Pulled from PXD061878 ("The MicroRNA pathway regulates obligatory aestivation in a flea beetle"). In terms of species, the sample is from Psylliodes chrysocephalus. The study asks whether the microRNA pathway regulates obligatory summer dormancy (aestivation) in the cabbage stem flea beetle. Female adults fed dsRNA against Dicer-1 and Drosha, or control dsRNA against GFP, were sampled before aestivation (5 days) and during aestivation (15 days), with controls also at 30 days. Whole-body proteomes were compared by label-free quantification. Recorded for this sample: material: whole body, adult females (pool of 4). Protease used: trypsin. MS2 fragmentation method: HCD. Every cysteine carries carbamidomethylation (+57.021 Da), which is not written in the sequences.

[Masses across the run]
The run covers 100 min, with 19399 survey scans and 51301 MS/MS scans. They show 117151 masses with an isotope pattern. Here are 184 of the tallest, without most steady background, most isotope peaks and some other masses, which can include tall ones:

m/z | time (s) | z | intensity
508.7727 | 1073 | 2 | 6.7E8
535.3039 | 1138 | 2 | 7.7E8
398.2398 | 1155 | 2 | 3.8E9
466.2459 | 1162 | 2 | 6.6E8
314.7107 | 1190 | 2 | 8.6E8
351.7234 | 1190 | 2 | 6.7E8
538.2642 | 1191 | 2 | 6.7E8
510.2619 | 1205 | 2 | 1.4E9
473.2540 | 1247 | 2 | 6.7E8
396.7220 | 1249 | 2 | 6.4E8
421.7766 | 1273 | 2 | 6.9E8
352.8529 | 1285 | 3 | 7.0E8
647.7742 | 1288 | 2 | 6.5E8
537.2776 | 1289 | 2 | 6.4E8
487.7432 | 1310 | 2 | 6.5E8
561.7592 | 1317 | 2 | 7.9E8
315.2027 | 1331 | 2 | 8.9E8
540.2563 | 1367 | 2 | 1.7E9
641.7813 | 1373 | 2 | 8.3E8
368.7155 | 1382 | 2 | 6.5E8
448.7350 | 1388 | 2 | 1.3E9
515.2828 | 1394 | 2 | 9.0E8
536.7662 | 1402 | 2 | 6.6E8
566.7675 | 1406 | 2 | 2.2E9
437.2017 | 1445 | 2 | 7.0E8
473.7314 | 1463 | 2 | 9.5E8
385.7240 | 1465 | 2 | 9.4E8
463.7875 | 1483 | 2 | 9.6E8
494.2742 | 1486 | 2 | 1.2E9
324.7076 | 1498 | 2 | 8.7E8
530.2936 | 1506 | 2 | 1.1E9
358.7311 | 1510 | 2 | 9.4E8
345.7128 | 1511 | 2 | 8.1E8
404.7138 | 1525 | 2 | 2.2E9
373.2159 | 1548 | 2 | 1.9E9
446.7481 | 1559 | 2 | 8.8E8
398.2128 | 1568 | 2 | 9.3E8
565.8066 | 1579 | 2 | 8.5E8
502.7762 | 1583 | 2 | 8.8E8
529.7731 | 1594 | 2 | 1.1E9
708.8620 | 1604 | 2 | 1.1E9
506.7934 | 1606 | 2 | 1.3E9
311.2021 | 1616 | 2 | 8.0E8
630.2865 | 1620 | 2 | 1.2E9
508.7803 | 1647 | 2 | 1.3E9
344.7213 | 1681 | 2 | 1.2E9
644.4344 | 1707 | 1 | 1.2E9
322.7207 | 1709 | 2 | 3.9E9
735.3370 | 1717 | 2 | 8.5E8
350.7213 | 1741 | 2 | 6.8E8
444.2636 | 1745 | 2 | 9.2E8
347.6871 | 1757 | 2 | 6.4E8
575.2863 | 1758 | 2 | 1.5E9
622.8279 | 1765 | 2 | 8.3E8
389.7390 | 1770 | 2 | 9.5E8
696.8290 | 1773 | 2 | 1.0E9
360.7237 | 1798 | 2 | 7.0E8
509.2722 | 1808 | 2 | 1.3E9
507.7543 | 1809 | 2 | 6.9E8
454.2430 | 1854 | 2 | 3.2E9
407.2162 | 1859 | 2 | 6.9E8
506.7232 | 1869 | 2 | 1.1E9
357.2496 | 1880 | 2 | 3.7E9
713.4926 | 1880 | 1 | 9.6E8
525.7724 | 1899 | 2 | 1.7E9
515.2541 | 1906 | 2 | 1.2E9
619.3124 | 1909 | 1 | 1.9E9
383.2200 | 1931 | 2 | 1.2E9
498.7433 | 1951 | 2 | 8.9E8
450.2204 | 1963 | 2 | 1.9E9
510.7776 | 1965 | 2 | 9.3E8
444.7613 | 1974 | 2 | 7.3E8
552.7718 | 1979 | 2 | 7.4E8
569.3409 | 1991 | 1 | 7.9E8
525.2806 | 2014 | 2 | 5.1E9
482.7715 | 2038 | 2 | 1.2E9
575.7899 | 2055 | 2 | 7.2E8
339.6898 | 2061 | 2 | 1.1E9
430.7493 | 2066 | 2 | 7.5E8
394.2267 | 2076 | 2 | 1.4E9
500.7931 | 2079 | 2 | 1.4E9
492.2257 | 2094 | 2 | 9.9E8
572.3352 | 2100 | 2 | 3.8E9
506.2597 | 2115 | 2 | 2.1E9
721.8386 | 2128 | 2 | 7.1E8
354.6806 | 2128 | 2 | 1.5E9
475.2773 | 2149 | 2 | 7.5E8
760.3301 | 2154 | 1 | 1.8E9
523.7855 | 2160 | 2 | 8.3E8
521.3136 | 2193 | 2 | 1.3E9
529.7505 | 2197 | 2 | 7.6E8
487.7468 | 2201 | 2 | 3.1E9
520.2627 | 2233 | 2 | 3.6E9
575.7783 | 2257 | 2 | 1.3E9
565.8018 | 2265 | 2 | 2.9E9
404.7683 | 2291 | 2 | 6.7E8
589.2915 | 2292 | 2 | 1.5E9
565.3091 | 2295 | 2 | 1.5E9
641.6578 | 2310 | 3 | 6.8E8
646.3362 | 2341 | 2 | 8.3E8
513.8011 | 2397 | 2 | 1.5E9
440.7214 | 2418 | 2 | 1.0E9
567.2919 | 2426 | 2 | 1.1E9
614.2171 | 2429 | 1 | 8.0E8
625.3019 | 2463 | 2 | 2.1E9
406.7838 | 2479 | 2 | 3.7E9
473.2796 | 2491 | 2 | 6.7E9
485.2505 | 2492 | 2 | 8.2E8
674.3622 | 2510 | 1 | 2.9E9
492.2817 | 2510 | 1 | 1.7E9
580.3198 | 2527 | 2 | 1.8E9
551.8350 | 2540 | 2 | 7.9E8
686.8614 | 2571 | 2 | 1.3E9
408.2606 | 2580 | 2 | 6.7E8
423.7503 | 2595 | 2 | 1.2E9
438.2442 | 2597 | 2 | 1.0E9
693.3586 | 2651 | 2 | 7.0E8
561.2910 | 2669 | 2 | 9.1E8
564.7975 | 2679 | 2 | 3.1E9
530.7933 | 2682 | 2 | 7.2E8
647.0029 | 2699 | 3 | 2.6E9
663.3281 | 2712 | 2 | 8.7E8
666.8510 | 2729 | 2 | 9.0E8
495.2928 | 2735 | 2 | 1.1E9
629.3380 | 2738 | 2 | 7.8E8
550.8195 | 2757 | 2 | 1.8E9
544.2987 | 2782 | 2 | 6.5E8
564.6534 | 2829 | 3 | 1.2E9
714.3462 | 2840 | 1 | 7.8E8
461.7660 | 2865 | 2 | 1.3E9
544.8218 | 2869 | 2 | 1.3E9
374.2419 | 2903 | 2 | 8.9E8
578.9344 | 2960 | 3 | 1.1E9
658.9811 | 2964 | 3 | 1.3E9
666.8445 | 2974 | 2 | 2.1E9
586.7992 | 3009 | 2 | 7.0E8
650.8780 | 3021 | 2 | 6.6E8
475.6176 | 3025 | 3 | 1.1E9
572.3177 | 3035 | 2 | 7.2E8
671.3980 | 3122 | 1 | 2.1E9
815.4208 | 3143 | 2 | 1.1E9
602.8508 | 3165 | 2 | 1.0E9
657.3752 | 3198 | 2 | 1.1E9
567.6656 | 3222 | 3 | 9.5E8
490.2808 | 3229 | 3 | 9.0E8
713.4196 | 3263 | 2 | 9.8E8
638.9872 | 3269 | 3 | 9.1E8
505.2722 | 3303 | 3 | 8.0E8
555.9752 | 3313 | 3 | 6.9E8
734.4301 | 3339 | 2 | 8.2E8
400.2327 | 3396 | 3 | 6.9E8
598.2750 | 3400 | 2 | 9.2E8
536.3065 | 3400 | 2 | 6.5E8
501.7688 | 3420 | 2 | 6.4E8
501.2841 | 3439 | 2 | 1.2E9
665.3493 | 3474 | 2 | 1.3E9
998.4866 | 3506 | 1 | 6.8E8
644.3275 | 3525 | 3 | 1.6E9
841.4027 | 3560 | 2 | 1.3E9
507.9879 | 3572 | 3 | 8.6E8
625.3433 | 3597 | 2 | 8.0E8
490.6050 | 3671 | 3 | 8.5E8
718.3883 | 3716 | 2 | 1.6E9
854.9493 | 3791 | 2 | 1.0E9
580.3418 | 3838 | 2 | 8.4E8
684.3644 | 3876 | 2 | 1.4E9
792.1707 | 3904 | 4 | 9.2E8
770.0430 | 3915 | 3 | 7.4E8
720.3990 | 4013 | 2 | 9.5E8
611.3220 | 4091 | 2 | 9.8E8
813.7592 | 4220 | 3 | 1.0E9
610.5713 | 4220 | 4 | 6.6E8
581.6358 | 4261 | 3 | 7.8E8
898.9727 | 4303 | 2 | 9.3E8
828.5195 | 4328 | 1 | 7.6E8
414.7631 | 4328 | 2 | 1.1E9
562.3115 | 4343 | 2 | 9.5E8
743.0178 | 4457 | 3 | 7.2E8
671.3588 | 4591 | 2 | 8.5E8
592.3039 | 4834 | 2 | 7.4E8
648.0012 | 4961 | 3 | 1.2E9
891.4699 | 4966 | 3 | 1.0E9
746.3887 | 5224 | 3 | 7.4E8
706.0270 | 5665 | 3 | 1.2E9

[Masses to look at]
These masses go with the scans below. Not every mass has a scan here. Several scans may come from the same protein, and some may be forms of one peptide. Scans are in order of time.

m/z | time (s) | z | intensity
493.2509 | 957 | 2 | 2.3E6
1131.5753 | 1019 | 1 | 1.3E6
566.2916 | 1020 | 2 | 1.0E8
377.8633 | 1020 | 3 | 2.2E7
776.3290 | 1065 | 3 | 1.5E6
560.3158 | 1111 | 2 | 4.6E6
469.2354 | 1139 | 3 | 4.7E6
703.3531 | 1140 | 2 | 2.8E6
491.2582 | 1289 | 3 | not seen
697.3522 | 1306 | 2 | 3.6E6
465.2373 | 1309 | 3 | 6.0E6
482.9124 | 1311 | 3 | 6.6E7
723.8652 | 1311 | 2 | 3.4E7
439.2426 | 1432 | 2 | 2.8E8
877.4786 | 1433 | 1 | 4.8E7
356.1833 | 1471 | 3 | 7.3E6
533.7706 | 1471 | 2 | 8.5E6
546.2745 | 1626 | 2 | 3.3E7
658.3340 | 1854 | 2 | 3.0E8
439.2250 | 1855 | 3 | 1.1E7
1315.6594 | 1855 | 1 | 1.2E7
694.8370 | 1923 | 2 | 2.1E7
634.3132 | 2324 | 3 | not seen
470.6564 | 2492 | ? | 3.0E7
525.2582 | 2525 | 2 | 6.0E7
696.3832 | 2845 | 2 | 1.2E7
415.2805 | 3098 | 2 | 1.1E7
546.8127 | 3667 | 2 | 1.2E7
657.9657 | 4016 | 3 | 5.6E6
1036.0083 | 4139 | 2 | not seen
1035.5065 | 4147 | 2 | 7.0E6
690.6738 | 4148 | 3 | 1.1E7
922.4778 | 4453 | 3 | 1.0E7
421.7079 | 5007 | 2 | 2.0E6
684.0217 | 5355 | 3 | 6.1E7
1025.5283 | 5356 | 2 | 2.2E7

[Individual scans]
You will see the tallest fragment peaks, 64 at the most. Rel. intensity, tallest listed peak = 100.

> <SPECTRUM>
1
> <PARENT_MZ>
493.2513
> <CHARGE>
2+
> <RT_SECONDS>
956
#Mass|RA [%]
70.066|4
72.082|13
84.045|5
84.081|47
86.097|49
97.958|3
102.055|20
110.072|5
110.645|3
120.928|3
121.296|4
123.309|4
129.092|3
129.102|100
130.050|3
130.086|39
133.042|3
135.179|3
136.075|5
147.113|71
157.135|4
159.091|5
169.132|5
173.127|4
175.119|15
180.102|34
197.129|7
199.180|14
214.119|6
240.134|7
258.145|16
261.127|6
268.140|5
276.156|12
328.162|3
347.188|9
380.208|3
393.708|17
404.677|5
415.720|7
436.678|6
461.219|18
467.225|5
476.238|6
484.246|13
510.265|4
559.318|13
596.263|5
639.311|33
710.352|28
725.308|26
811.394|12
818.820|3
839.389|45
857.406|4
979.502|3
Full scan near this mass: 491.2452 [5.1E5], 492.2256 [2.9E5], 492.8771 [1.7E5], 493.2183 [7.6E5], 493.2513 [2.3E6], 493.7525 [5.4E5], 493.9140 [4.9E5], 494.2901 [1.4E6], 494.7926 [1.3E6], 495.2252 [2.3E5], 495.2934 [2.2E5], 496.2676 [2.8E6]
Best candidate: [-17.0265]-QRLEEAEK
Match confidence: secure
Not ruled out: nothing close
Annotation:
  84.045 a1
  84.081 K-NH3 immonium
  86.097 L/I immonium
  102.055 E immonium
  129.102 y1-H2O
  130.086 y1-NH3
  147.113 y1
  258.145 y2-H2O
  268.140 b2
  276.156 y2
  347.188 y3
  476.238 y4
  484.246 prec-H2O(2+)
  510.265 b4
  639.311 b5
  710.352 b6
  811.394 a7
  839.389 b7

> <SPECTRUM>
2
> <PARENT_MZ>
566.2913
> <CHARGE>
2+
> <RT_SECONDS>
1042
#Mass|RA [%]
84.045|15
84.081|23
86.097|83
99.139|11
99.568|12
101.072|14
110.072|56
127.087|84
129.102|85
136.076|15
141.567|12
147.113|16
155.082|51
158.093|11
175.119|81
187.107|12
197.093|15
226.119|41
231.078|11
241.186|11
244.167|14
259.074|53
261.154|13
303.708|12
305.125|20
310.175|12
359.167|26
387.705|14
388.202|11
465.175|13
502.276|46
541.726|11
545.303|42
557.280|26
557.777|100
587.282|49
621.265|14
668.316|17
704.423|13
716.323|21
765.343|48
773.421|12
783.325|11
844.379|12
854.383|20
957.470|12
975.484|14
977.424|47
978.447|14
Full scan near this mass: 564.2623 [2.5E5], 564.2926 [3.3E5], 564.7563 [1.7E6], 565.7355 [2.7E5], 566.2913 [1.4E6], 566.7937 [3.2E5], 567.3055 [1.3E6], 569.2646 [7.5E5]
Best candidate: RSDLDEQLR
Match confidence: secure
Not ruled out: nothing close
Annotation:
  84.045 E-H2O immonium
  86.097 L/I immonium
  101.072 Q immonium
  158.093 y1-NH3
  175.119 y1
  359.167 b3
  545.303 y4
  557.280 prec-H2O(2+)
  557.777 prec-NH3(2+)
  587.282 b5
  716.323 b6
  773.421 y6
  844.379 b7
  957.470 b8
  975.484 y8

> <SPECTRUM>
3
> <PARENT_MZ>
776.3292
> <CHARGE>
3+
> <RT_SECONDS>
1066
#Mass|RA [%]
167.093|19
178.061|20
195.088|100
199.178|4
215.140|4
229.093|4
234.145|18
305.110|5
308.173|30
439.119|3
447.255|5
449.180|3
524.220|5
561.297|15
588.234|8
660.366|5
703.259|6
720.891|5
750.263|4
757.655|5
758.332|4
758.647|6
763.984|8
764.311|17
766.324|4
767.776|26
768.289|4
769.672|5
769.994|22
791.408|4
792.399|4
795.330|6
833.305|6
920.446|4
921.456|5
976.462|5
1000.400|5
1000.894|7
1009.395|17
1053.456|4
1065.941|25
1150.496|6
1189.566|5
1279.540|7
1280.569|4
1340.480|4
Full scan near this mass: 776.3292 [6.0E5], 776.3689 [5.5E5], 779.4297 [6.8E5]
Best candidate: GHLEENDHNEDDEMVNGGVSK picked at isotope +2
Match confidence: secure
Not ruled out: nothing close
Annotation:
  167.093 a2
  195.088 b2
  229.093 int(NGG)
  234.145 y2
  308.173 b3
  447.255 y5
  561.297 y6
  588.234 b10(2+)
  660.366 y7
  703.259 b12(2+)
  767.776 b13(2+)
  769.672 prec-H2O(3+)
  769.994 prec-NH3(3+)
  791.408 y8
  795.330 b7
  833.305 b14(2+)
  920.446 y9
  921.456 y9 13C
  1000.400 y18-H2O(2+)
  1000.894 y18-NH3(2+)
  1009.395 y18(2+)
  1065.941 y19(2+)
  1150.496 y11
  1279.540 y12

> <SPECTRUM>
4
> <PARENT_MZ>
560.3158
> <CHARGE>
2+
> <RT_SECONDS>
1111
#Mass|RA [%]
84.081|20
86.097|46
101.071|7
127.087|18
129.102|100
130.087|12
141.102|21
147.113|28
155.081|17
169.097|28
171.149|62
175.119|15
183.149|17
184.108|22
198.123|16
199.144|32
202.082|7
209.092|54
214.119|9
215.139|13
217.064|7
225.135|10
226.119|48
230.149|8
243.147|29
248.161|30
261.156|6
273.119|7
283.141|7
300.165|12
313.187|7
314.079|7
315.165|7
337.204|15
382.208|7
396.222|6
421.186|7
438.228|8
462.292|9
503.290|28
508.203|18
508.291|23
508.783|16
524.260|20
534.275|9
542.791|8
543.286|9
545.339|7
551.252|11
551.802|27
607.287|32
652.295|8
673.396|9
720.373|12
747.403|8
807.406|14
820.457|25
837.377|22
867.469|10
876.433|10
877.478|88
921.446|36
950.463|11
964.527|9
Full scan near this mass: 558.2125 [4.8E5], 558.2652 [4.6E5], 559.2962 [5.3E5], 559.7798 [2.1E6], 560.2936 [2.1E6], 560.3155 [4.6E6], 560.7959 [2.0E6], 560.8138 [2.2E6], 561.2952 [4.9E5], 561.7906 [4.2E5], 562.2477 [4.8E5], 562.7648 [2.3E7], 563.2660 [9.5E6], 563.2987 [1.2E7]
Best candidate: NKGPNFTITK
Match confidence: probable
Not ruled out: nothing close
Annotation:
  84.081 K-NH3 immonium
  86.097 L/I immonium
  129.102 y1-H2O
  130.087 y1-NH3
  147.113 y1
  225.135 b2-H2O
  226.119 b2-NH3
  230.149 y2-H2O
  243.147 b2
  248.161 y2
  283.141 b3-NH3
  300.165 b3
  462.292 y4
  503.290 y9(2+)
  551.802 prec-NH3(2+)
  820.457 y7
  877.478 y8

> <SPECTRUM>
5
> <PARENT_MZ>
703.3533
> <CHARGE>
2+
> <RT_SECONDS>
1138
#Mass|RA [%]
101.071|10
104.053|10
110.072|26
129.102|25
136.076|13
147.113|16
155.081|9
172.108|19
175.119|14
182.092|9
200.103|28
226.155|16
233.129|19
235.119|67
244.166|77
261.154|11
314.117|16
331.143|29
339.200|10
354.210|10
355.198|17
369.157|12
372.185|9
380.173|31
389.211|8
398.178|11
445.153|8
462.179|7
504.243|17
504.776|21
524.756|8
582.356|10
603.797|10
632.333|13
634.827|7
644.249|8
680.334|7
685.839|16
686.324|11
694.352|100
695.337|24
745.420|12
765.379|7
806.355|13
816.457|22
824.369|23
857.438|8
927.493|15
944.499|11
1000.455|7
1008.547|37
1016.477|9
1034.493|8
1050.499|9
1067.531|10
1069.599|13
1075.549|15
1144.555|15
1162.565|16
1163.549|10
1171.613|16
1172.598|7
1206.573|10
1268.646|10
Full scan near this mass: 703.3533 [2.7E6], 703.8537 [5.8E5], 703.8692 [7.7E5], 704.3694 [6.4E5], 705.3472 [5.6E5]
Best candidate: QAMMQALKDQNK
Match confidence: secure
Not ruled out: nothing close
Annotation:
  101.071 a1
  104.053 M immonium
  129.102 y1-H2O
  147.113 y1
  172.108 a2
  182.092 b2-H2O
  200.103 b2
  261.154 y2
  314.117 b3-NH3
  331.143 b3
  372.185 y3-NH3
  389.211 y3
  445.153 b4-NH3
  462.179 b4
  504.243 y4
  603.797 y10(2+)
  632.333 y5
  644.249 b6-NH3
  694.352 prec-H2O(2+)
  745.420 y6
  816.457 y7
  927.493 y8-NH3
  944.499 y8
  1000.455 b9-NH3
  1075.549 y9
  1206.573 y10

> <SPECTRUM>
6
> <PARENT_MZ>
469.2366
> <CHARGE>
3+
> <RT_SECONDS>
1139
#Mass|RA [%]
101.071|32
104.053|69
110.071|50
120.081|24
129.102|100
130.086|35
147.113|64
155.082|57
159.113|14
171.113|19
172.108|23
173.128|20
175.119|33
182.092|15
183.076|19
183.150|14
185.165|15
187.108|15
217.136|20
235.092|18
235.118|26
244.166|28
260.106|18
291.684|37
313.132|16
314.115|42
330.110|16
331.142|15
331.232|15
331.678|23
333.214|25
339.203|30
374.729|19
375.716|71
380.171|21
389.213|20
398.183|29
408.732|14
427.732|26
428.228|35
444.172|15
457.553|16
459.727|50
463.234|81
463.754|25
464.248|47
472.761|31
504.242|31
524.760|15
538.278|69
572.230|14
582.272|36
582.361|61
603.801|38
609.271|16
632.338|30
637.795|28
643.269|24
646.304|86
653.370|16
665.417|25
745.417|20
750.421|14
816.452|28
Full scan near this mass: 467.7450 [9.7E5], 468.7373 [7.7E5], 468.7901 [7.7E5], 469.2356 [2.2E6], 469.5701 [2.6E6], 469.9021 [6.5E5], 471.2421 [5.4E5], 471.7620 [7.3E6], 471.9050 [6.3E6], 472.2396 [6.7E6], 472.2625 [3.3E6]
Same neutral mass as scan 5, in a different charge state and at about the same time. The peaks in common include that scan's b3, y1, y3, y4, y5, y6, y7 and y10(2+).
Best candidate: QAMMQALKDQNK
Match confidence: secure
Not ruled out: nothing close
Annotation:
  101.071 a1
  104.053 M immonium
  129.102 y1-H2O
  130.086 y1-NH3
  147.113 y1
  172.108 a2
  182.092 b2-H2O
  183.076 b2-NH3
  260.106 int(MQ)
  313.132 b3-H2O
  314.115 b3-NH3
  331.142 b3
  389.213 y3
  408.732 y7(2+)
  444.172 b4-H2O
  463.234 prec-H2O(3+)
  463.754 y8-H2O(2+)
  464.248 y8-NH3(2+)
  472.761 y8(2+)
  504.242 y4
  538.278 y9(2+)
  572.230 b5-H2O
  603.801 y10(2+)
  632.338 y5
  643.269 b6-H2O
  745.417 y6
  816.452 y7

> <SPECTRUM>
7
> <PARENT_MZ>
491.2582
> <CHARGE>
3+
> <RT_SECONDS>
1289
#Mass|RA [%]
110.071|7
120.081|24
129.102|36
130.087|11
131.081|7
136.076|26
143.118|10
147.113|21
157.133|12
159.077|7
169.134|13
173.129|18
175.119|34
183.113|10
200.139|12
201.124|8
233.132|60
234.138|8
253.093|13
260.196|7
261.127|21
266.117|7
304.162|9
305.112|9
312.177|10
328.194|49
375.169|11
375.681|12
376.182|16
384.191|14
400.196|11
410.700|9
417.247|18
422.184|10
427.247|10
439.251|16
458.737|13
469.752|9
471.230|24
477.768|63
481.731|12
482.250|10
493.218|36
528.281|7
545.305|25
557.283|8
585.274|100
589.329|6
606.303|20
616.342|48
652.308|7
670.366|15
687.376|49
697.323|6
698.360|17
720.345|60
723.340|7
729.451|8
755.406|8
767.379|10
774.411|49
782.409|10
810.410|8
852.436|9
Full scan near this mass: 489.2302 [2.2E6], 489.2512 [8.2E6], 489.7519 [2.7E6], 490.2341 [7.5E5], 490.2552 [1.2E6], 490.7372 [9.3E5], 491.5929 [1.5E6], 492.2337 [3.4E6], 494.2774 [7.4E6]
Best candidate: RDAGANLSAAQLER
Match confidence: secure
Not ruled out: nothing close
Annotation:
  175.119 y1
  304.162 y2
  384.191 b8-H2O(2+)
  400.196 b4
  417.247 y3
  471.230 b5
  528.281 y4-NH3
  545.305 y4
  557.283 a6
  585.274 b6
  616.342 y5
  670.366 a7
  687.376 y6
  698.360 b7
  767.379 b8-H2O
  774.411 y7

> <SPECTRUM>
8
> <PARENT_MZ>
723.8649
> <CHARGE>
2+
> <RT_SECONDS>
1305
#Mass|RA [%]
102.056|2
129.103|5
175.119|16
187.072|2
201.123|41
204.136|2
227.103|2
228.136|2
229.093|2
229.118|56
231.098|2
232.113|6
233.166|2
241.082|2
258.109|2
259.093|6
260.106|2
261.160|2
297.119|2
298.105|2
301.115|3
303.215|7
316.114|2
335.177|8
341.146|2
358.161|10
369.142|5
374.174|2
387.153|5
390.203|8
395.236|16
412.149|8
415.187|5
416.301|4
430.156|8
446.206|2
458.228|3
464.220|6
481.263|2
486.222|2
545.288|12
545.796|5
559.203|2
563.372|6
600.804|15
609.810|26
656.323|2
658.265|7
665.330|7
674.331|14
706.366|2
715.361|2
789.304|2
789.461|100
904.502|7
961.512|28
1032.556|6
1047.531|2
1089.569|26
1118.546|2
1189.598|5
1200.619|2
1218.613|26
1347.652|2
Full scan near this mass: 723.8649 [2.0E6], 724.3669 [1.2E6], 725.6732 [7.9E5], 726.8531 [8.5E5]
Best candidate: VEEGAGDPEFIKR
Match confidence: secure
Not ruled out: nothing close
Annotation:
  102.056 E immonium
  175.119 y1
  187.072 int(EG)
  201.123 a2
  227.103 int(PE)
  229.118 b2
  231.098 int(EE-CO)
  233.166 int(FI-CO)
  241.082 int(EE-H2O)
  258.109 int(EGA)
  259.093 int(EE)
  261.160 int(FI)
  298.105 int(EEG-H2O)
  301.115 int(GAGD)
  303.215 y2
  316.114 int(EEG)
  341.146 int(AGDP)
  358.161 b3
  374.174 int(PEF)
  387.153 int(EEGA)
  390.203 int(EFI)
  395.236 y6(2+)
  415.187 b4
  416.301 y3
  458.228 a5
  481.263 y8(2+)
  486.222 b5
  545.288 y10(2+)
  563.372 y4
  600.804 y11-H2O(2+)
  609.810 y11(2+)
  658.265 b7
  665.330 y12-H2O(2+)
  674.331 y12(2+)
  715.361 prec-NH3(2+)
  789.461 y6
  904.502 y7
  961.512 y8
  1032.556 y9
  1089.569 y10
  1200.619 y11-H2O
  1218.613 y11
  1347.652 y12

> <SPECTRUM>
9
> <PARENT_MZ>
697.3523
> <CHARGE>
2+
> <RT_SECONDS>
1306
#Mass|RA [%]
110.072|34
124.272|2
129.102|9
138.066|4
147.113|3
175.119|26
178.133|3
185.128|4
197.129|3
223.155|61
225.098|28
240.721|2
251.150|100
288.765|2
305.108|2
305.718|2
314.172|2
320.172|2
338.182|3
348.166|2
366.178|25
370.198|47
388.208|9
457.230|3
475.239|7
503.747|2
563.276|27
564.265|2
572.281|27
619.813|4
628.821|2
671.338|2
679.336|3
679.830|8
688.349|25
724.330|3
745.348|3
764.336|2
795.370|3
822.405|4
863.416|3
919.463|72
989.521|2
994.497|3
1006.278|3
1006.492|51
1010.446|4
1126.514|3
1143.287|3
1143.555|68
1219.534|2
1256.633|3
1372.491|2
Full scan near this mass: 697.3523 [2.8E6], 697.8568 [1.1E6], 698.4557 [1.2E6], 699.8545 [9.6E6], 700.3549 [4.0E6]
Best candidate: HLHSPGFLTNDR
Match confidence: secure
Not ruled out: nothing close
Annotation:
  110.072 H immonium
  175.119 y1
  223.155 a2
  225.098 int(HS)
  251.150 b2
  320.172 int(LHS-H2O)
  338.182 int(LHS)
  370.198 b3-H2O
  388.208 b3
  457.230 b4-H2O
  475.239 b4
  503.747 y9(2+)
  563.276 y10-H2O(2+)
  572.281 y10(2+)
  619.813 y11-H2O(2+)
  628.821 y11(2+)
  688.349 prec-H2O(2+)
  822.405 y7
  919.463 y8
  1006.492 y9
  1126.514 y10-NH3
  1143.555 y10
  1256.633 y11

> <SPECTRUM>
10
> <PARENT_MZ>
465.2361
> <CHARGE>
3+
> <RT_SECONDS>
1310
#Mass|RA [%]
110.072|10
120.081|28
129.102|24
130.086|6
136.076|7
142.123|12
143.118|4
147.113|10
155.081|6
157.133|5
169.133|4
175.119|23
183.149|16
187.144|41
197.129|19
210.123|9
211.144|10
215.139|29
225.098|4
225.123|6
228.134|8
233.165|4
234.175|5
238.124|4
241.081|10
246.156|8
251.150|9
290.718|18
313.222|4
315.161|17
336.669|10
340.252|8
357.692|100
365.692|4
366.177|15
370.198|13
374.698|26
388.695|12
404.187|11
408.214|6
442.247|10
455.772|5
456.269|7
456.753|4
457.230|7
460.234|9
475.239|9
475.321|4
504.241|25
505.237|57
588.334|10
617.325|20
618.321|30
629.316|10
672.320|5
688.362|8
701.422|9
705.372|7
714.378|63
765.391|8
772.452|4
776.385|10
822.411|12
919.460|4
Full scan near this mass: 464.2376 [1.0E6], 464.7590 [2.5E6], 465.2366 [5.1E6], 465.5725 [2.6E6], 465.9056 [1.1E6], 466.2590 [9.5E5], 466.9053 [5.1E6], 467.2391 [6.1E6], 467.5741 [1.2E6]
Same neutral mass as scan 9, in a different charge state and at about the same time. The peaks in common include scan 9's b2, b4, y1, y7 and y8.
Best candidate: HLHSPGFLTNDR
Match confidence: secure
Not ruled out: nothing close
Annotation:
  110.072 H immonium
  120.081 F immonium
  175.119 y1
  238.124 b4(2+)
  251.150 b2
  315.161 b6(2+)
  370.198 b3-H2O
  388.695 b7(2+)
  404.187 y3
  457.230 b4-H2O
  460.234 y8(2+)
  475.239 b4
  505.237 y4
  618.321 y5
  629.316 b6
  765.391 y6
  776.385 b7
  822.411 y7
  919.460 y8

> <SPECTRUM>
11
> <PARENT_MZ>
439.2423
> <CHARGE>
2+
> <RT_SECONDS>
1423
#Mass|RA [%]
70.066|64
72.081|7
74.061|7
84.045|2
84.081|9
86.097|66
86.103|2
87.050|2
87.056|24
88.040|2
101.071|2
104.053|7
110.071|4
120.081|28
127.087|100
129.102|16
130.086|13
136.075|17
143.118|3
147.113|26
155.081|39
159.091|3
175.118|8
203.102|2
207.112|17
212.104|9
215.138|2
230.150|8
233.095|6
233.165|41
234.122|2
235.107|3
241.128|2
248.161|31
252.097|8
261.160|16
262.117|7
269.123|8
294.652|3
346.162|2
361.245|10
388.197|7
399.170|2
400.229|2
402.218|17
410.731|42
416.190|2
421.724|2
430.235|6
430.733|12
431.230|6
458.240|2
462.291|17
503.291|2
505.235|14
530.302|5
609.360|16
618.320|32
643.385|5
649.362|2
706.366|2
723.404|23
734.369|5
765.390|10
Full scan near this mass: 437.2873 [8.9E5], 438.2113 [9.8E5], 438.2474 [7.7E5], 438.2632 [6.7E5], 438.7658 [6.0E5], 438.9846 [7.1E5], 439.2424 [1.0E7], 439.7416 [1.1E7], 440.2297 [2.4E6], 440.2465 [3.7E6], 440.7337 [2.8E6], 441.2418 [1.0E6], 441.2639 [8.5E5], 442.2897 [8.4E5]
Compared with scan 4, this peptide measures about 242.15 Da lighter. The peaks in common include scan 4's y1, y2 and y4.
Best candidate: GPNFTITK
Match confidence: secure
Not ruled out: nothing close
Annotation:
  70.066 P immonium
  74.061 T immonium
  84.081 K-NH3 immonium
  86.097 L/I immonium
  87.056 N immonium
  120.081 F immonium
  127.087 a2
  129.102 y1-H2O
  130.086 y1-NH3
  147.113 y1
  155.081 b2
  212.104 int(PN)
  215.138 int(TI)
  230.150 y2-H2O
  234.122 int(NF-CO)
  241.128 a3
  248.161 y2
  252.097 b3-NH3
  262.117 int(NF)
  269.123 b3
  361.245 y3
  388.197 a4
  399.170 b4-NH3
  402.218 y7-NH3(2+)
  410.731 y7(2+)
  416.190 b4
  430.235 prec-H2O(2+)
  430.733 prec-NH3(2+)
  462.291 y4
  609.360 y5
  723.404 y6

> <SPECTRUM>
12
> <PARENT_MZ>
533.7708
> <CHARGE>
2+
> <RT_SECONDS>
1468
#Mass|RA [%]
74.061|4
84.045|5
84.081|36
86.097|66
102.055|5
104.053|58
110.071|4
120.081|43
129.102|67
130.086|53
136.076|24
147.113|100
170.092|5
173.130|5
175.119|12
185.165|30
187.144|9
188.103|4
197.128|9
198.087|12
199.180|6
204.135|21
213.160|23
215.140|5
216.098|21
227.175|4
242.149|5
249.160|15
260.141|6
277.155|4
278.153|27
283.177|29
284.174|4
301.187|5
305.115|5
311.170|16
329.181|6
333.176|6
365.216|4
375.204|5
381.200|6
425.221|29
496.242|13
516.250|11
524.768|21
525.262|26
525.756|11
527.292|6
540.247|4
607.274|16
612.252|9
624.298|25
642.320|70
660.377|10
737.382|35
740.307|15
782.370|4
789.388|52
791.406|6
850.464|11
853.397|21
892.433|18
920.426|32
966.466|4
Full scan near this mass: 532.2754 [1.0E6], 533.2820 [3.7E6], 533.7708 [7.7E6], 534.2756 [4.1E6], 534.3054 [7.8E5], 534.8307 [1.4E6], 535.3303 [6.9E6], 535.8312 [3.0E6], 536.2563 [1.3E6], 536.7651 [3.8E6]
Best candidate: QRIEDFMK
Match confidence: secure
Not ruled out: nothing close
Annotation:
  84.045 E-H2O immonium
  84.081 K-NH3 immonium
  86.097 L/I immonium
  102.055 E immonium
  104.053 M immonium
  120.081 F immonium
  129.102 y1-H2O
  130.086 y1-NH3
  147.113 y1
  260.141 y2-H2O
  278.153 y2
  425.221 y3
  524.768 prec-H2O(2+)
  525.262 prec-NH3(2+)
  527.292 b4
  540.247 y4
  642.320 b5
  782.370 y6
  789.388 b6
  892.433 a7
  920.426 b7
Looks chimeric with: GGTLIQYEGK (2+), giving y2 204.135, b3 216.098, b4 329.181, y3 333.176, y4 496.242, y5 624.298, y6 737.382, y7 850.464

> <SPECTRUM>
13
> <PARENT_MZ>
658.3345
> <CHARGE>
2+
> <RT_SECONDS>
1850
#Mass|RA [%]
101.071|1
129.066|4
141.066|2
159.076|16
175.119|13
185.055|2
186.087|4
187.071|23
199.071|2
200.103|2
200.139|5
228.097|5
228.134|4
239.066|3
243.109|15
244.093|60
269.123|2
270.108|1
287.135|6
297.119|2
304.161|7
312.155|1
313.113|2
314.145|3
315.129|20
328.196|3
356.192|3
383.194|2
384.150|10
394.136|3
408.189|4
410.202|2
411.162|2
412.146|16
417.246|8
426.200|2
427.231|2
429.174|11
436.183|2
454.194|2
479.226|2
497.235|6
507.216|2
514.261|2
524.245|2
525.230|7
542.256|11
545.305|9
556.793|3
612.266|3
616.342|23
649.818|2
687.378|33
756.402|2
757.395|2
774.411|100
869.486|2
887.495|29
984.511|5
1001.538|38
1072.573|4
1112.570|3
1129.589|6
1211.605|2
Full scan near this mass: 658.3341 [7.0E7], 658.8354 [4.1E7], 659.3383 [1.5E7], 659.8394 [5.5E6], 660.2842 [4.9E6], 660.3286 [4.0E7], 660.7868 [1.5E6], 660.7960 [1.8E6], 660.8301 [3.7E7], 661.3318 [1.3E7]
Relative to scan 7, this peptide measures about 156.10 Da lighter. Shared peaks include scan 7's y1, y2, y3, y4, y5, y6 and y7. Moved by the same mass: scan 7's b4 to 244.093 (b3 here), b5 to 315.129 (b4 here), b6 to 429.174 (b5 here), b7 to 542.256 (b6 here).
Best candidate: DAGANLSAAQLER
Match confidence: secure
Not ruled out: nothing close
Annotation:
  101.071 Q immonium
  129.066 int(AG)
  159.076 a2
  175.119 y1
  186.087 int(AN)
  187.071 b2
  200.103 int(AQ)
  200.139 int(NL-CO)
  228.134 int(NL)
  243.109 int(GAN)
  244.093 b3
  287.135 y2-NH3
  297.119 b4-H2O
  304.161 y2
  314.145 int(AGAN)
  315.129 b4
  356.192 int(GANL)
  411.162 b5-H2O
  412.146 b5-NH3
  417.246 y3
  429.174 b5
  514.261 a6
  524.245 b6-H2O
  525.230 b6-NH3
  542.256 b6
  545.305 y4
  556.793 y11-NH3(2+)
  612.266 b7-NH3
  616.342 y5
  649.818 prec-NH3(2+)
  687.378 y6
  756.402 y7-H2O
  774.411 y7
  869.486 y8-H2O
  887.495 y8
  984.511 y9-NH3
  1001.538 y9
  1072.573 y10
  1112.570 y11-NH3
  1129.589 y11

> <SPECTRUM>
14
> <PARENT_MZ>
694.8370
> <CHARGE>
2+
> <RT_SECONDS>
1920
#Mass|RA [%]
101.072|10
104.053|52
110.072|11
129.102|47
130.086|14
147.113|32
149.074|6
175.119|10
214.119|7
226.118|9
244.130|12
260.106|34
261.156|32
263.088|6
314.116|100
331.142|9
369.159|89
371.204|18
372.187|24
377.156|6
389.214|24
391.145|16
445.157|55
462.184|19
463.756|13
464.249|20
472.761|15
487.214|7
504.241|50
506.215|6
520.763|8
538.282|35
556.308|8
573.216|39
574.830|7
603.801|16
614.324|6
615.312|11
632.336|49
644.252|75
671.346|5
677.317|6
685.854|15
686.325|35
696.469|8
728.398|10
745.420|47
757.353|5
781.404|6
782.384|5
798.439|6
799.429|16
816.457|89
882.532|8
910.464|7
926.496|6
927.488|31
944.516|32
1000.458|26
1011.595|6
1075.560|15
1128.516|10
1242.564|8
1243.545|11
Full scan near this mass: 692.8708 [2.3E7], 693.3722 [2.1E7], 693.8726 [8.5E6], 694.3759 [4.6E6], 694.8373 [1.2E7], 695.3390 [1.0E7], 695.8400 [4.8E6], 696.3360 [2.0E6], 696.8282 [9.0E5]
Compared with scan 6, this peptide measures about 17.03 Da lighter. The peaks in common include that scan's y3, y4, y5, y6, y7, y8(2+), y9(2+) and y10(2+). Shifted by that mass: scan 6's b3 to 314.116.
Best candidate: [-17.0265]-QAMMQALKDQNK
Match confidence: secure
Not ruled out: nothing close
Annotation:
  101.072 Q immonium
  104.053 M immonium
  129.102 y1-H2O
  130.086 y1-NH3
  147.113 y1
  244.130 y2-NH3
  260.106 int(MQ)
  261.156 y2
  263.088 int(MM)
  314.116 b3
  331.142 int(MQA)
  371.204 y3-H2O
  372.187 y3-NH3
  389.214 y3
  391.145 int(MMQ)
  445.157 b4
  462.184 int(AMMQ)
  463.756 y8-H2O(2+)
  464.249 y8-NH3(2+)
  472.761 y8(2+)
  487.214 y4-NH3
  504.241 y4
  538.282 y9(2+)
  573.216 b5
  603.801 y10(2+)
  614.324 y5-H2O
  615.312 y5-NH3
  632.336 y5
  644.252 b6
  686.325 prec-NH3(2+)
  728.398 y6-NH3
  745.420 y6
  798.439 y7-H2O
  799.429 y7-NH3
  816.457 y7
  926.496 y8-H2O
  927.488 y8-NH3
  944.516 y8
  1000.458 b9
  1075.560 y9
  1128.516 b10
  1242.564 b11

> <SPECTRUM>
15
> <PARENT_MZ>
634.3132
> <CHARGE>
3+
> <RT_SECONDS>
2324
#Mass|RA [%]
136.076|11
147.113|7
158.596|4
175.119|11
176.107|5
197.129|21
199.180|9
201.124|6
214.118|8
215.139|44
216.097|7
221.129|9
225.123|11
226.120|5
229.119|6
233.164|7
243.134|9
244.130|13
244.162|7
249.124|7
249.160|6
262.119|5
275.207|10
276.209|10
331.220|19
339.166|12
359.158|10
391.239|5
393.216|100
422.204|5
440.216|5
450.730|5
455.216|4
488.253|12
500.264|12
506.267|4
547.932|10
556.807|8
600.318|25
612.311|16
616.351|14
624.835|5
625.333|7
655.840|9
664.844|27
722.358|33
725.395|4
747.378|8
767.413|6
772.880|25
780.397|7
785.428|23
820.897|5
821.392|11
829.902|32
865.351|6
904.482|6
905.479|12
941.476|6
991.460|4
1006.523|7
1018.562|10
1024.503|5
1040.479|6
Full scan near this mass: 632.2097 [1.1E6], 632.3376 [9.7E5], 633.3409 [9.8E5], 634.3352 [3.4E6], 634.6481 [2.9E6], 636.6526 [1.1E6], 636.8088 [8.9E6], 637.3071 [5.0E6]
Best candidate: ELNTDESIVDPIEDRR
Match confidence: secure
Not ruled out: nothing close
Annotation:
  175.119 y1
  201.124 int(SI)
  215.139 a2
  216.097 int(NT)
  225.123 b2-H2O
  243.134 b2
  331.220 y2
  339.166 b3-H2O
  393.216 y6(2+)
  440.216 b4-H2O
  450.730 y7(2+)
  455.216 int(DPIE)
  500.264 y8(2+)
  556.807 y9(2+)
  600.318 y10(2+)
  655.840 y11-H2O(2+)
  664.844 y11(2+)
  722.358 y12(2+)
  767.413 y6-H2O
  772.880 y13(2+)
  785.428 y6
  820.897 y14-H2O(2+)
  821.392 y14-NH3(2+)
  829.902 y14(2+)

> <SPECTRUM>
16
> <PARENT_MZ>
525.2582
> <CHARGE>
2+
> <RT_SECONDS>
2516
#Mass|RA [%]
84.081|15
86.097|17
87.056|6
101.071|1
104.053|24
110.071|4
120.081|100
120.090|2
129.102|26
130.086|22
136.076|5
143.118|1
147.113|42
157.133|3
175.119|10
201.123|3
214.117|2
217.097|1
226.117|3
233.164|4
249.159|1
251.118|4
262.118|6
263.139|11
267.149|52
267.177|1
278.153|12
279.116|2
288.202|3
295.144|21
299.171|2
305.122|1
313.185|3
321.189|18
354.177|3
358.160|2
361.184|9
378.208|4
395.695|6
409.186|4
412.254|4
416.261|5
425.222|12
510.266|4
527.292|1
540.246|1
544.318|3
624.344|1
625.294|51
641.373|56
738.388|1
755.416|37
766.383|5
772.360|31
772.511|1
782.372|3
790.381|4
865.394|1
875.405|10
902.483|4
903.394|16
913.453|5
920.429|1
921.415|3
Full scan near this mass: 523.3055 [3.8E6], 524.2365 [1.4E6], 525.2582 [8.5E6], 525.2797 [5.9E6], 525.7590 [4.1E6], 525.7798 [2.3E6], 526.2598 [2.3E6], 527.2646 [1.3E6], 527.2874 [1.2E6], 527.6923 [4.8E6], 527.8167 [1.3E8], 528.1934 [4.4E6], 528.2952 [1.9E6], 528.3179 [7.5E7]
Against scan 12, the neutral mass is about 17.03 Da lighter. Shared peaks include scan 12's y1, y2, y3, y4 and y6. Moved by the same mass: that scan's b4 to 510.266, b5 to 625.294, b6 to 772.360, b7 to 903.394.
Best candidate: [-17.0265]-QRIEDFMK
Match confidence: secure
Not ruled out: nothing close
Annotation:
  84.081 K-NH3 immonium
  86.097 L/I immonium
  101.071 Q immonium
  104.053 M immonium
  120.081 F immonium
  129.102 y1-H2O
  130.086 y1-NH3
  147.113 y1
  251.118 int(FM-CO)
  262.118 y4-NH3(2+)
  278.153 y2
  279.116 int(FM)
  358.160 int(IED)
  425.222 y3
  510.266 b4
  540.246 y4
  625.294 b5
  772.360 b6
  782.372 y6
  875.405 a7
  903.394 b7
Looks chimeric with: FFNPQQLR (2+), giving y1 175.119, y2 288.202, b2 295.144, b3 409.186, y3 416.261, y4 544.318, y5 641.373, y6 755.416, y7 902.483

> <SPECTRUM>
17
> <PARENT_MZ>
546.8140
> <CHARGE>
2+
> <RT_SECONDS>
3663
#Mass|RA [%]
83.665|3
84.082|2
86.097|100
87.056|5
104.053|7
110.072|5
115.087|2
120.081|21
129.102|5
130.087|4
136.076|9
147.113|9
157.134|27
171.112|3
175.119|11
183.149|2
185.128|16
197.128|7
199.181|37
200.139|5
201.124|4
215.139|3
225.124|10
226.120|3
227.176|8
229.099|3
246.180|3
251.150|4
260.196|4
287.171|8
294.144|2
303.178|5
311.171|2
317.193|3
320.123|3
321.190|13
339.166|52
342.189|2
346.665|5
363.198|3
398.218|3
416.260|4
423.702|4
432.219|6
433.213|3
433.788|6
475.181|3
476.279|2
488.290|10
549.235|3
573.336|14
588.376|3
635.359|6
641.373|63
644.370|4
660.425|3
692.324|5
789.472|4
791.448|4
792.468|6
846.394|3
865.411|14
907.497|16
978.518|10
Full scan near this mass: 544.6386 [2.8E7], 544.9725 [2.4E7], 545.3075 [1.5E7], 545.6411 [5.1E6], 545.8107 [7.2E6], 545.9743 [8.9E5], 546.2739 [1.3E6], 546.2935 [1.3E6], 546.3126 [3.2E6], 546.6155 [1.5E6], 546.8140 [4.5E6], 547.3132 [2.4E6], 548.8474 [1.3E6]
Best candidate: [-17.0265]-QLNLPQIQR
Match confidence: secure
Not ruled out: nothing close
Annotation:
  86.097 L/I immonium
  87.056 N immonium
  175.119 y1
  197.128 a2
  225.124 b2
  226.120 int(PQ)
  303.178 y2
  311.171 a3
  321.190 y5(2+)
  339.166 b3
  416.260 y3
  641.373 y5

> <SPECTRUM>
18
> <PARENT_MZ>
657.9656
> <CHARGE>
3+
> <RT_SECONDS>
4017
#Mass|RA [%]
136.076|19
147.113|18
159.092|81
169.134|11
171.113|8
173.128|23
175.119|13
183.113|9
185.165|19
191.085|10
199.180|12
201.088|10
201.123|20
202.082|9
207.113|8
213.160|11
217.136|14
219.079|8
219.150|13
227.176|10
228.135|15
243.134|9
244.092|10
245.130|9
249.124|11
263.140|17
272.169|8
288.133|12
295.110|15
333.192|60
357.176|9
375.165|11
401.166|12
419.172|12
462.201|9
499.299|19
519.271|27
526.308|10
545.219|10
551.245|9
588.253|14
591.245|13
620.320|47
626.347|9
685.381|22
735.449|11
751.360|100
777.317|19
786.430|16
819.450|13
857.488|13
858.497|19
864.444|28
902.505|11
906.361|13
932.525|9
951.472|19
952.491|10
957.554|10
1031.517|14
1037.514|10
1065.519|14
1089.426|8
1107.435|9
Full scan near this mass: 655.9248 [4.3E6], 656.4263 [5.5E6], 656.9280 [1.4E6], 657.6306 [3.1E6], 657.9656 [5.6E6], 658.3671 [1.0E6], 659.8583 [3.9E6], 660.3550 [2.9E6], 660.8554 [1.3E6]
Best candidate: MSKDEWENSIMTWWK picked at isotope +1
Match confidence: secure
Not ruled out: nothing close
Annotation:
  147.113 y1
  159.092 W immonium
  173.128 int(SI-CO)
  183.113 int(SI-H2O)
  191.085 a2
  201.123 int(SI)
  202.082 int(NS)
  217.136 int(IM-CO)
  219.079 b2
  244.092 int(EN)
  245.130 int(IM)
  288.133 int(TW)
  333.192 y2
  401.166 int(MTW-H2O)
  419.172 int(MTW)
  462.201 b4
  519.271 y3
  545.219 b9-H2O(2+)
  591.245 b5
  620.320 y4
  751.360 y5
  777.317 b6
  864.444 y6
  906.361 b7
  951.472 y7
  1065.519 y8
  1089.426 b9-H2O
  1107.435 b9

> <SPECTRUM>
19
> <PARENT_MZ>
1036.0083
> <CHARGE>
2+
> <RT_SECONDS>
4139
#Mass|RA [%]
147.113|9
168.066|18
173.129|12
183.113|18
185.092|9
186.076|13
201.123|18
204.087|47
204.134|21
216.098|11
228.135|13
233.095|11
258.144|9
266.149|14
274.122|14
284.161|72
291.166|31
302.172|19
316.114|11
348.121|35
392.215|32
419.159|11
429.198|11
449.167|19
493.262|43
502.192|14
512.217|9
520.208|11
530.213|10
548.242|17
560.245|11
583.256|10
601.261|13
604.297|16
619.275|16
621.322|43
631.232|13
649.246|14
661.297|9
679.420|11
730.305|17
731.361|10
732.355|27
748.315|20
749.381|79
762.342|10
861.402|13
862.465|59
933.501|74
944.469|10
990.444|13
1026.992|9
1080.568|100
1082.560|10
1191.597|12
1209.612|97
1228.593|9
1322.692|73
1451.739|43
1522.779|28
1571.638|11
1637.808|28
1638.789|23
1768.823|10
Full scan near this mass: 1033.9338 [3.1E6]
Best candidate: VTTMDAELEFAIQQTTSGK picked at isotope +1
Match confidence: secure
Not ruled out: nothing close
Annotation:
  147.113 y1
  173.129 a2
  183.113 b2-H2O
  201.123 b2
  204.134 y2
  233.095 int(TM)
  284.161 b3-H2O
  291.166 y3
  302.172 b3
  316.114 int(DAE)
  348.121 int(TMD)
  392.215 y4
  419.159 int(TMDA)
  429.198 int(DAEL)
  449.167 int(TTMD)
  493.262 y5
  548.242 b5
  601.261 b6-H2O
  604.297 y6-NH3
  619.275 b6
  621.322 y6
  730.305 b7-H2O
  731.361 y7-H2O
  732.355 y7-NH3
  748.315 b7
  749.381 y7
  861.402 b8
  862.465 y8
  933.501 y9
  990.444 b9
  1026.992 prec-NH3(2+)
  1080.568 y10
  1191.597 y11-H2O
  1209.612 y11
  1322.692 y12
  1451.739 y13
  1522.779 y14
  1637.808 y15

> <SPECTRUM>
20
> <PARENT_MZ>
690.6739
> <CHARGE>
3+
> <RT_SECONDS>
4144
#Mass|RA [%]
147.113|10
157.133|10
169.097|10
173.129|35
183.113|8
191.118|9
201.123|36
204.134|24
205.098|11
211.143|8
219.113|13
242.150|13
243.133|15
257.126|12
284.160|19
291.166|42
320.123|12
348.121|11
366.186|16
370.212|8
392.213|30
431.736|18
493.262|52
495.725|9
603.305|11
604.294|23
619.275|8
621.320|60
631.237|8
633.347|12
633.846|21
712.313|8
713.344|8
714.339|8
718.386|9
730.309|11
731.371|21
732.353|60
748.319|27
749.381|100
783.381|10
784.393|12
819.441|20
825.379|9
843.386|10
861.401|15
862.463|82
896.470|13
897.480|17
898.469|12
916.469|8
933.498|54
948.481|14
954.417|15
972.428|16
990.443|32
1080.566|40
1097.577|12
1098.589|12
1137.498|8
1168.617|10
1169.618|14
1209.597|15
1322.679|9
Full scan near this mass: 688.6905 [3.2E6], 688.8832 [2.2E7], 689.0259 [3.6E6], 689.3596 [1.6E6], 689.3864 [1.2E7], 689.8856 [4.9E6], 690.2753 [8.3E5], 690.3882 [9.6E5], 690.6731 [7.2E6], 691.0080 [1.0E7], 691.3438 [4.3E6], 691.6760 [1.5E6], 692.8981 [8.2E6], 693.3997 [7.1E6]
Best candidate: VTTMDAELEFAIQQTTSGK
Match confidence: secure
Not ruled out: nothing close
Annotation:
  147.113 y1
  173.129 a2
  183.113 b2-H2O
  191.118 int(FA-CO)
  201.123 b2
  204.134 y2
  219.113 int(FA)
  242.150 int(IQ)
  243.133 int(EL)
  257.126 int(QQ)
  284.160 b3-H2O
  291.166 y3
  348.121 int(TMD)
  366.186 y7-H2O(2+)
  392.213 y4
  431.736 y8(2+)
  493.262 y5
  603.305 y6-H2O
  604.294 y6-NH3
  619.275 b6
  621.320 y6
  730.309 b7-H2O
  731.371 y7-H2O
  732.353 y7-NH3
  748.319 b7
  749.381 y7
  843.386 b8-H2O
  861.401 b8
  862.463 y8
  916.469 y9-NH3
  933.498 y9
  972.428 b9-H2O
  990.443 b9
  1080.566 y10
  1137.498 b10
  1209.597 y11
  1322.679 y12

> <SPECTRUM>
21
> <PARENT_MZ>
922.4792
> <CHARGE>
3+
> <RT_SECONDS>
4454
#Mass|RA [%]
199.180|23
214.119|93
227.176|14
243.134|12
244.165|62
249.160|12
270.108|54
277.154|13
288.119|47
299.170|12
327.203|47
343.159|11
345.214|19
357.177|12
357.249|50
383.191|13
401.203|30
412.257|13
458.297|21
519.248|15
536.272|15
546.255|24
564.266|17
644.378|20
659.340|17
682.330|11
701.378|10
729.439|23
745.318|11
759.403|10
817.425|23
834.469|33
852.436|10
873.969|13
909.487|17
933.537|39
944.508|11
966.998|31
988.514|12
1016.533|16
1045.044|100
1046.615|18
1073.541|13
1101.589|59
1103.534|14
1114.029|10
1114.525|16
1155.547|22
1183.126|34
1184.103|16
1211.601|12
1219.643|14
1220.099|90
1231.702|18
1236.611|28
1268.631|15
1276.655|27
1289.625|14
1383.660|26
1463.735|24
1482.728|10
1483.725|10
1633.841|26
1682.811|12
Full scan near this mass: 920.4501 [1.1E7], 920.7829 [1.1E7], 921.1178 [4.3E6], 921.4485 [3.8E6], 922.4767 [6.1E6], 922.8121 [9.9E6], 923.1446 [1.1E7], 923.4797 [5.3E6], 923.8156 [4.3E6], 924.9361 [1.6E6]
Best candidate: GTELYLGVDALGLNIYEKDDQLTPK
Match confidence: secure
Not ruled out: nothing close
Annotation:
  243.134 int(EL)
  244.165 y2
  249.160 int(LY-CO)
  270.108 b3-H2O
  277.154 int(LY)
  288.119 b3
  327.203 y3-H2O
  343.159 int(GVDA)
  345.214 y3
  357.177 int(DQL)
  383.191 b4-H2O
  401.203 b4
  458.297 y4
  536.272 a5
  546.255 b5-H2O
  564.266 b5
  659.340 b6-H2O
  701.378 y6
  817.425 y14(2+)
  873.969 y15(2+)
  909.487 y16(2+)
  944.508 y8
  966.998 y17(2+)
  1016.533 y18(2+)
  1045.044 y19(2+)
  1073.541 y9
  1101.589 y20(2+)
  1183.126 y21(2+)
  1236.611 y10
  1463.735 y12
  1633.841 y14

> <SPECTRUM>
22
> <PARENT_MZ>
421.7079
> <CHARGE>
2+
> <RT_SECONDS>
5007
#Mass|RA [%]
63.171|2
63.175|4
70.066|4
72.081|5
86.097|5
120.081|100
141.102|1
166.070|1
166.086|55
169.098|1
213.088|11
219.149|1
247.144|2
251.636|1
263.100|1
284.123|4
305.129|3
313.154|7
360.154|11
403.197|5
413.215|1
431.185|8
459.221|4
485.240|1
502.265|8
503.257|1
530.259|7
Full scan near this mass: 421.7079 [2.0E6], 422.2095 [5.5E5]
Best candidate: APDFVFF
Match confidence: probable
Not ruled out: nothing close
Annotation:
  70.066 P immonium
  72.081 V immonium
  120.081 F immonium
  141.102 a2
  166.086 y1
  169.098 b2
  213.088 int(PD)
  219.149 int(FV-CO)
  247.144 int(FV)
  263.100 int(DF)
  284.123 b3
  313.154 y2
  360.154 int(PDF)
  403.197 a4
  431.185 b4
  459.221 int(PDFV)
  502.265 a5
  530.259 b5

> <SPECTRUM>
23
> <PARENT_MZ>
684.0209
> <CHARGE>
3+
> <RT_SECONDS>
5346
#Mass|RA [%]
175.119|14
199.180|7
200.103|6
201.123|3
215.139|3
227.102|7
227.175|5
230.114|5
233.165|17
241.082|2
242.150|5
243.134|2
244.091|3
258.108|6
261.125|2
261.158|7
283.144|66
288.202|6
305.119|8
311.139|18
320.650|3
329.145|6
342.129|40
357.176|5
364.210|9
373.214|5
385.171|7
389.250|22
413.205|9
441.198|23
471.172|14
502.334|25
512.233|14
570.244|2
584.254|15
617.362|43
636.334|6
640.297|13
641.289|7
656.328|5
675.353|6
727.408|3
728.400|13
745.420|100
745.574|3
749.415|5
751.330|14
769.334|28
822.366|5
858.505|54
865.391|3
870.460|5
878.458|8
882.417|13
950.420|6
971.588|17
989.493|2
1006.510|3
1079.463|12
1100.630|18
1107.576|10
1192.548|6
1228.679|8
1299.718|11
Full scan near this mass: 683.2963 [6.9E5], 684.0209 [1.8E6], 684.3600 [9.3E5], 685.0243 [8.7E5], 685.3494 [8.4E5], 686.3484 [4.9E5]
Best candidate: FYPEDVAQELIQDITLR
Match confidence: secure
Not ruled out: nothing close
Annotation:
  175.119 y1
  199.180 int(LI-CO)
  200.103 int(AQ)
  215.139 int(IT)
  227.102 int(PE)
  227.175 int(LI)
  230.114 int(QE-CO)
  242.150 int(IQ)
  243.134 int(EL)
  244.091 int(QD)
  258.108 int(QE)
  261.125 int(YP)
  283.144 a2
  288.202 y2
  311.139 b2
  329.145 int(AQE)
  342.129 int(PED)
  357.176 int(IQD)
  364.210 y6-H2O(2+)
  373.214 y6(2+)
  389.250 y3
  441.198 int(PEDV)
  502.334 y4
  512.233 int(PEDVA)
  617.362 y5
  640.297 int(PEDVAQ)
  727.408 y6-H2O
  728.400 y6-NH3
  745.420 y6
  751.330 b6
  822.366 b7
  858.505 y7
  870.460 y15(2+)
  950.420 b8
  971.588 y8
  1079.463 b9
  1100.630 y9
  1192.548 b10
  1228.679 y10
  1299.718 y11

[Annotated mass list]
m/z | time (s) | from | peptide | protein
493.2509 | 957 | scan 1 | [-17.0265]-QRLEEAEK | Troponin T (A0A9P0CMD6)
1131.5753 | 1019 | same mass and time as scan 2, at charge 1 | RSDLDEQLR | Troponin T (A0A9P0CMD6)
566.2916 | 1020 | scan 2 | RSDLDEQLR | Troponin T (A0A9P0CMD6)
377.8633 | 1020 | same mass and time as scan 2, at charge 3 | RSDLDEQLR | Troponin T (A0A9P0CMD6)
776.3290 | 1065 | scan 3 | GHLEENDHNEDDEMVNGGVSK picked at isotope +2 | Moesin/ezrin/radixin homolog 1 (A0A9P0GAJ8)
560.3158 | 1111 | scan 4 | NKGPNFTITK | Troponin T (A0A9P0CMD6)
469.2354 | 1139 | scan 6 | QAMMQALKDQNK | Troponin T (A0A9P0CMD6)
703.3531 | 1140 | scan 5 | QAMMQALKDQNK | Troponin T (A0A9P0CMD6)
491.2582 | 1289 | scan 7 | RDAGANLSAAQLER | Troponin T (A0A9P0CMD6)
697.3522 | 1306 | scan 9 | HLHSPGFLTNDR | Moesin/ezrin/radixin homolog 1 (A0A9P0GAJ8)
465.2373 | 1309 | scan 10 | HLHSPGFLTNDR | Moesin/ezrin/radixin homolog 1 (A0A9P0GAJ8)
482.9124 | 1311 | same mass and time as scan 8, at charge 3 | VEEGAGDPEFIKR | Troponin T (A0A9P0CMD6)
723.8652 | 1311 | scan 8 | VEEGAGDPEFIKR | Troponin T (A0A9P0CMD6)
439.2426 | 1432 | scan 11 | GPNFTITK | Troponin T (A0A9P0CMD6)
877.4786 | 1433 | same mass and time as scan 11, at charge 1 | GPNFTITK | Troponin T (A0A9P0CMD6)
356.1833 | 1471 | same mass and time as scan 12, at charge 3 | QRIEDFMK | a variant or close relative of Troponin T (A0A9P0CMD6)
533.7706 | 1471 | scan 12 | QRIEDFMK | a variant or close relative of Troponin T (A0A9P0CMD6)
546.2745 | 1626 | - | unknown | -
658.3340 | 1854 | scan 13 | DAGANLSAAQLER | Troponin T (A0A9P0CMD6)
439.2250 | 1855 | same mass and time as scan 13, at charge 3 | DAGANLSAAQLER | Troponin T (A0A9P0CMD6)
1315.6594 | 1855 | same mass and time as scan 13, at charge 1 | DAGANLSAAQLER | Troponin T (A0A9P0CMD6)
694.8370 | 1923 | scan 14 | [-17.0265]-QAMMQALKDQNK | Troponin T (A0A9P0CMD6)
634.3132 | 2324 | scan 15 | ELNTDESIVDPIEDRR | Moesin/ezrin/radixin homolog 1 (A0A9P0GAJ8)
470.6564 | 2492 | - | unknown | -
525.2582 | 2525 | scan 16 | [-17.0265]-QRIEDFMK | a variant or close relative of Troponin T (A0A9P0CMD6)
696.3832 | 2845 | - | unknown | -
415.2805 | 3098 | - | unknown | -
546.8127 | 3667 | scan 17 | [-17.0265]-QLNLPQIQR | Charged multivesicular body protein 2a (A0A9P0CTJ6)
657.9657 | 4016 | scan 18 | MSKDEWENSIMTWWK picked at isotope +1 | Moesin/ezrin/radixin homolog 1 (A0A9P0GAJ8)
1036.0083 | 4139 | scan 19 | VTTMDAELEFAIQQTTSGK picked at isotope +1 | Moesin/ezrin/radixin homolog 1 (A0A9P0GAJ8)
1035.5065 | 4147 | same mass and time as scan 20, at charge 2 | VTTMDAELEFAIQQTTSGK | Moesin/ezrin/radixin homolog 1 (A0A9P0GAJ8)
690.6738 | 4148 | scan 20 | VTTMDAELEFAIQQTTSGK | Moesin/ezrin/radixin homolog 1 (A0A9P0GAJ8)
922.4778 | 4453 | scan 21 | GTELYLGVDALGLNIYEKDDQLTPK | Moesin/ezrin/radixin homolog 1 (A0A9P0GAJ8)
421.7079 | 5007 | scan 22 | APDFVFF | Moesin/ezrin/radixin homolog 1 (A0A9P0GAJ8)
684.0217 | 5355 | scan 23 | FYPEDVAQELIQDITLR | Moesin/ezrin/radixin homolog 1 (A0A9P0GAJ8)
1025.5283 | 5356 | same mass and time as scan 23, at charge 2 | FYPEDVAQELIQDITLR | Moesin/ezrin/radixin homolog 1 (A0A9P0GAJ8)

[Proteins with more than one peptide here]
- Scans 1, 2, 4, 5, 6, 7, 8, 11, 12, 13, 14 and 16: 9 peptides of Troponin T (PSYICH_LOCUS3557, A0A9P0CMD6) or of its close relatives.
- Scans 3, 9, 10, 15, 18, 19, 20, 21, 22 and 23: 8 peptides of Moesin/ezrin/radixin homolog 1 (PSYICH_LOCUS7310, A0A9P0GAJ8). These scans cover residues 11-29, 86-102, 142-153, 165-179, 215-239, 266-272 and 465-501 of its 569 residues.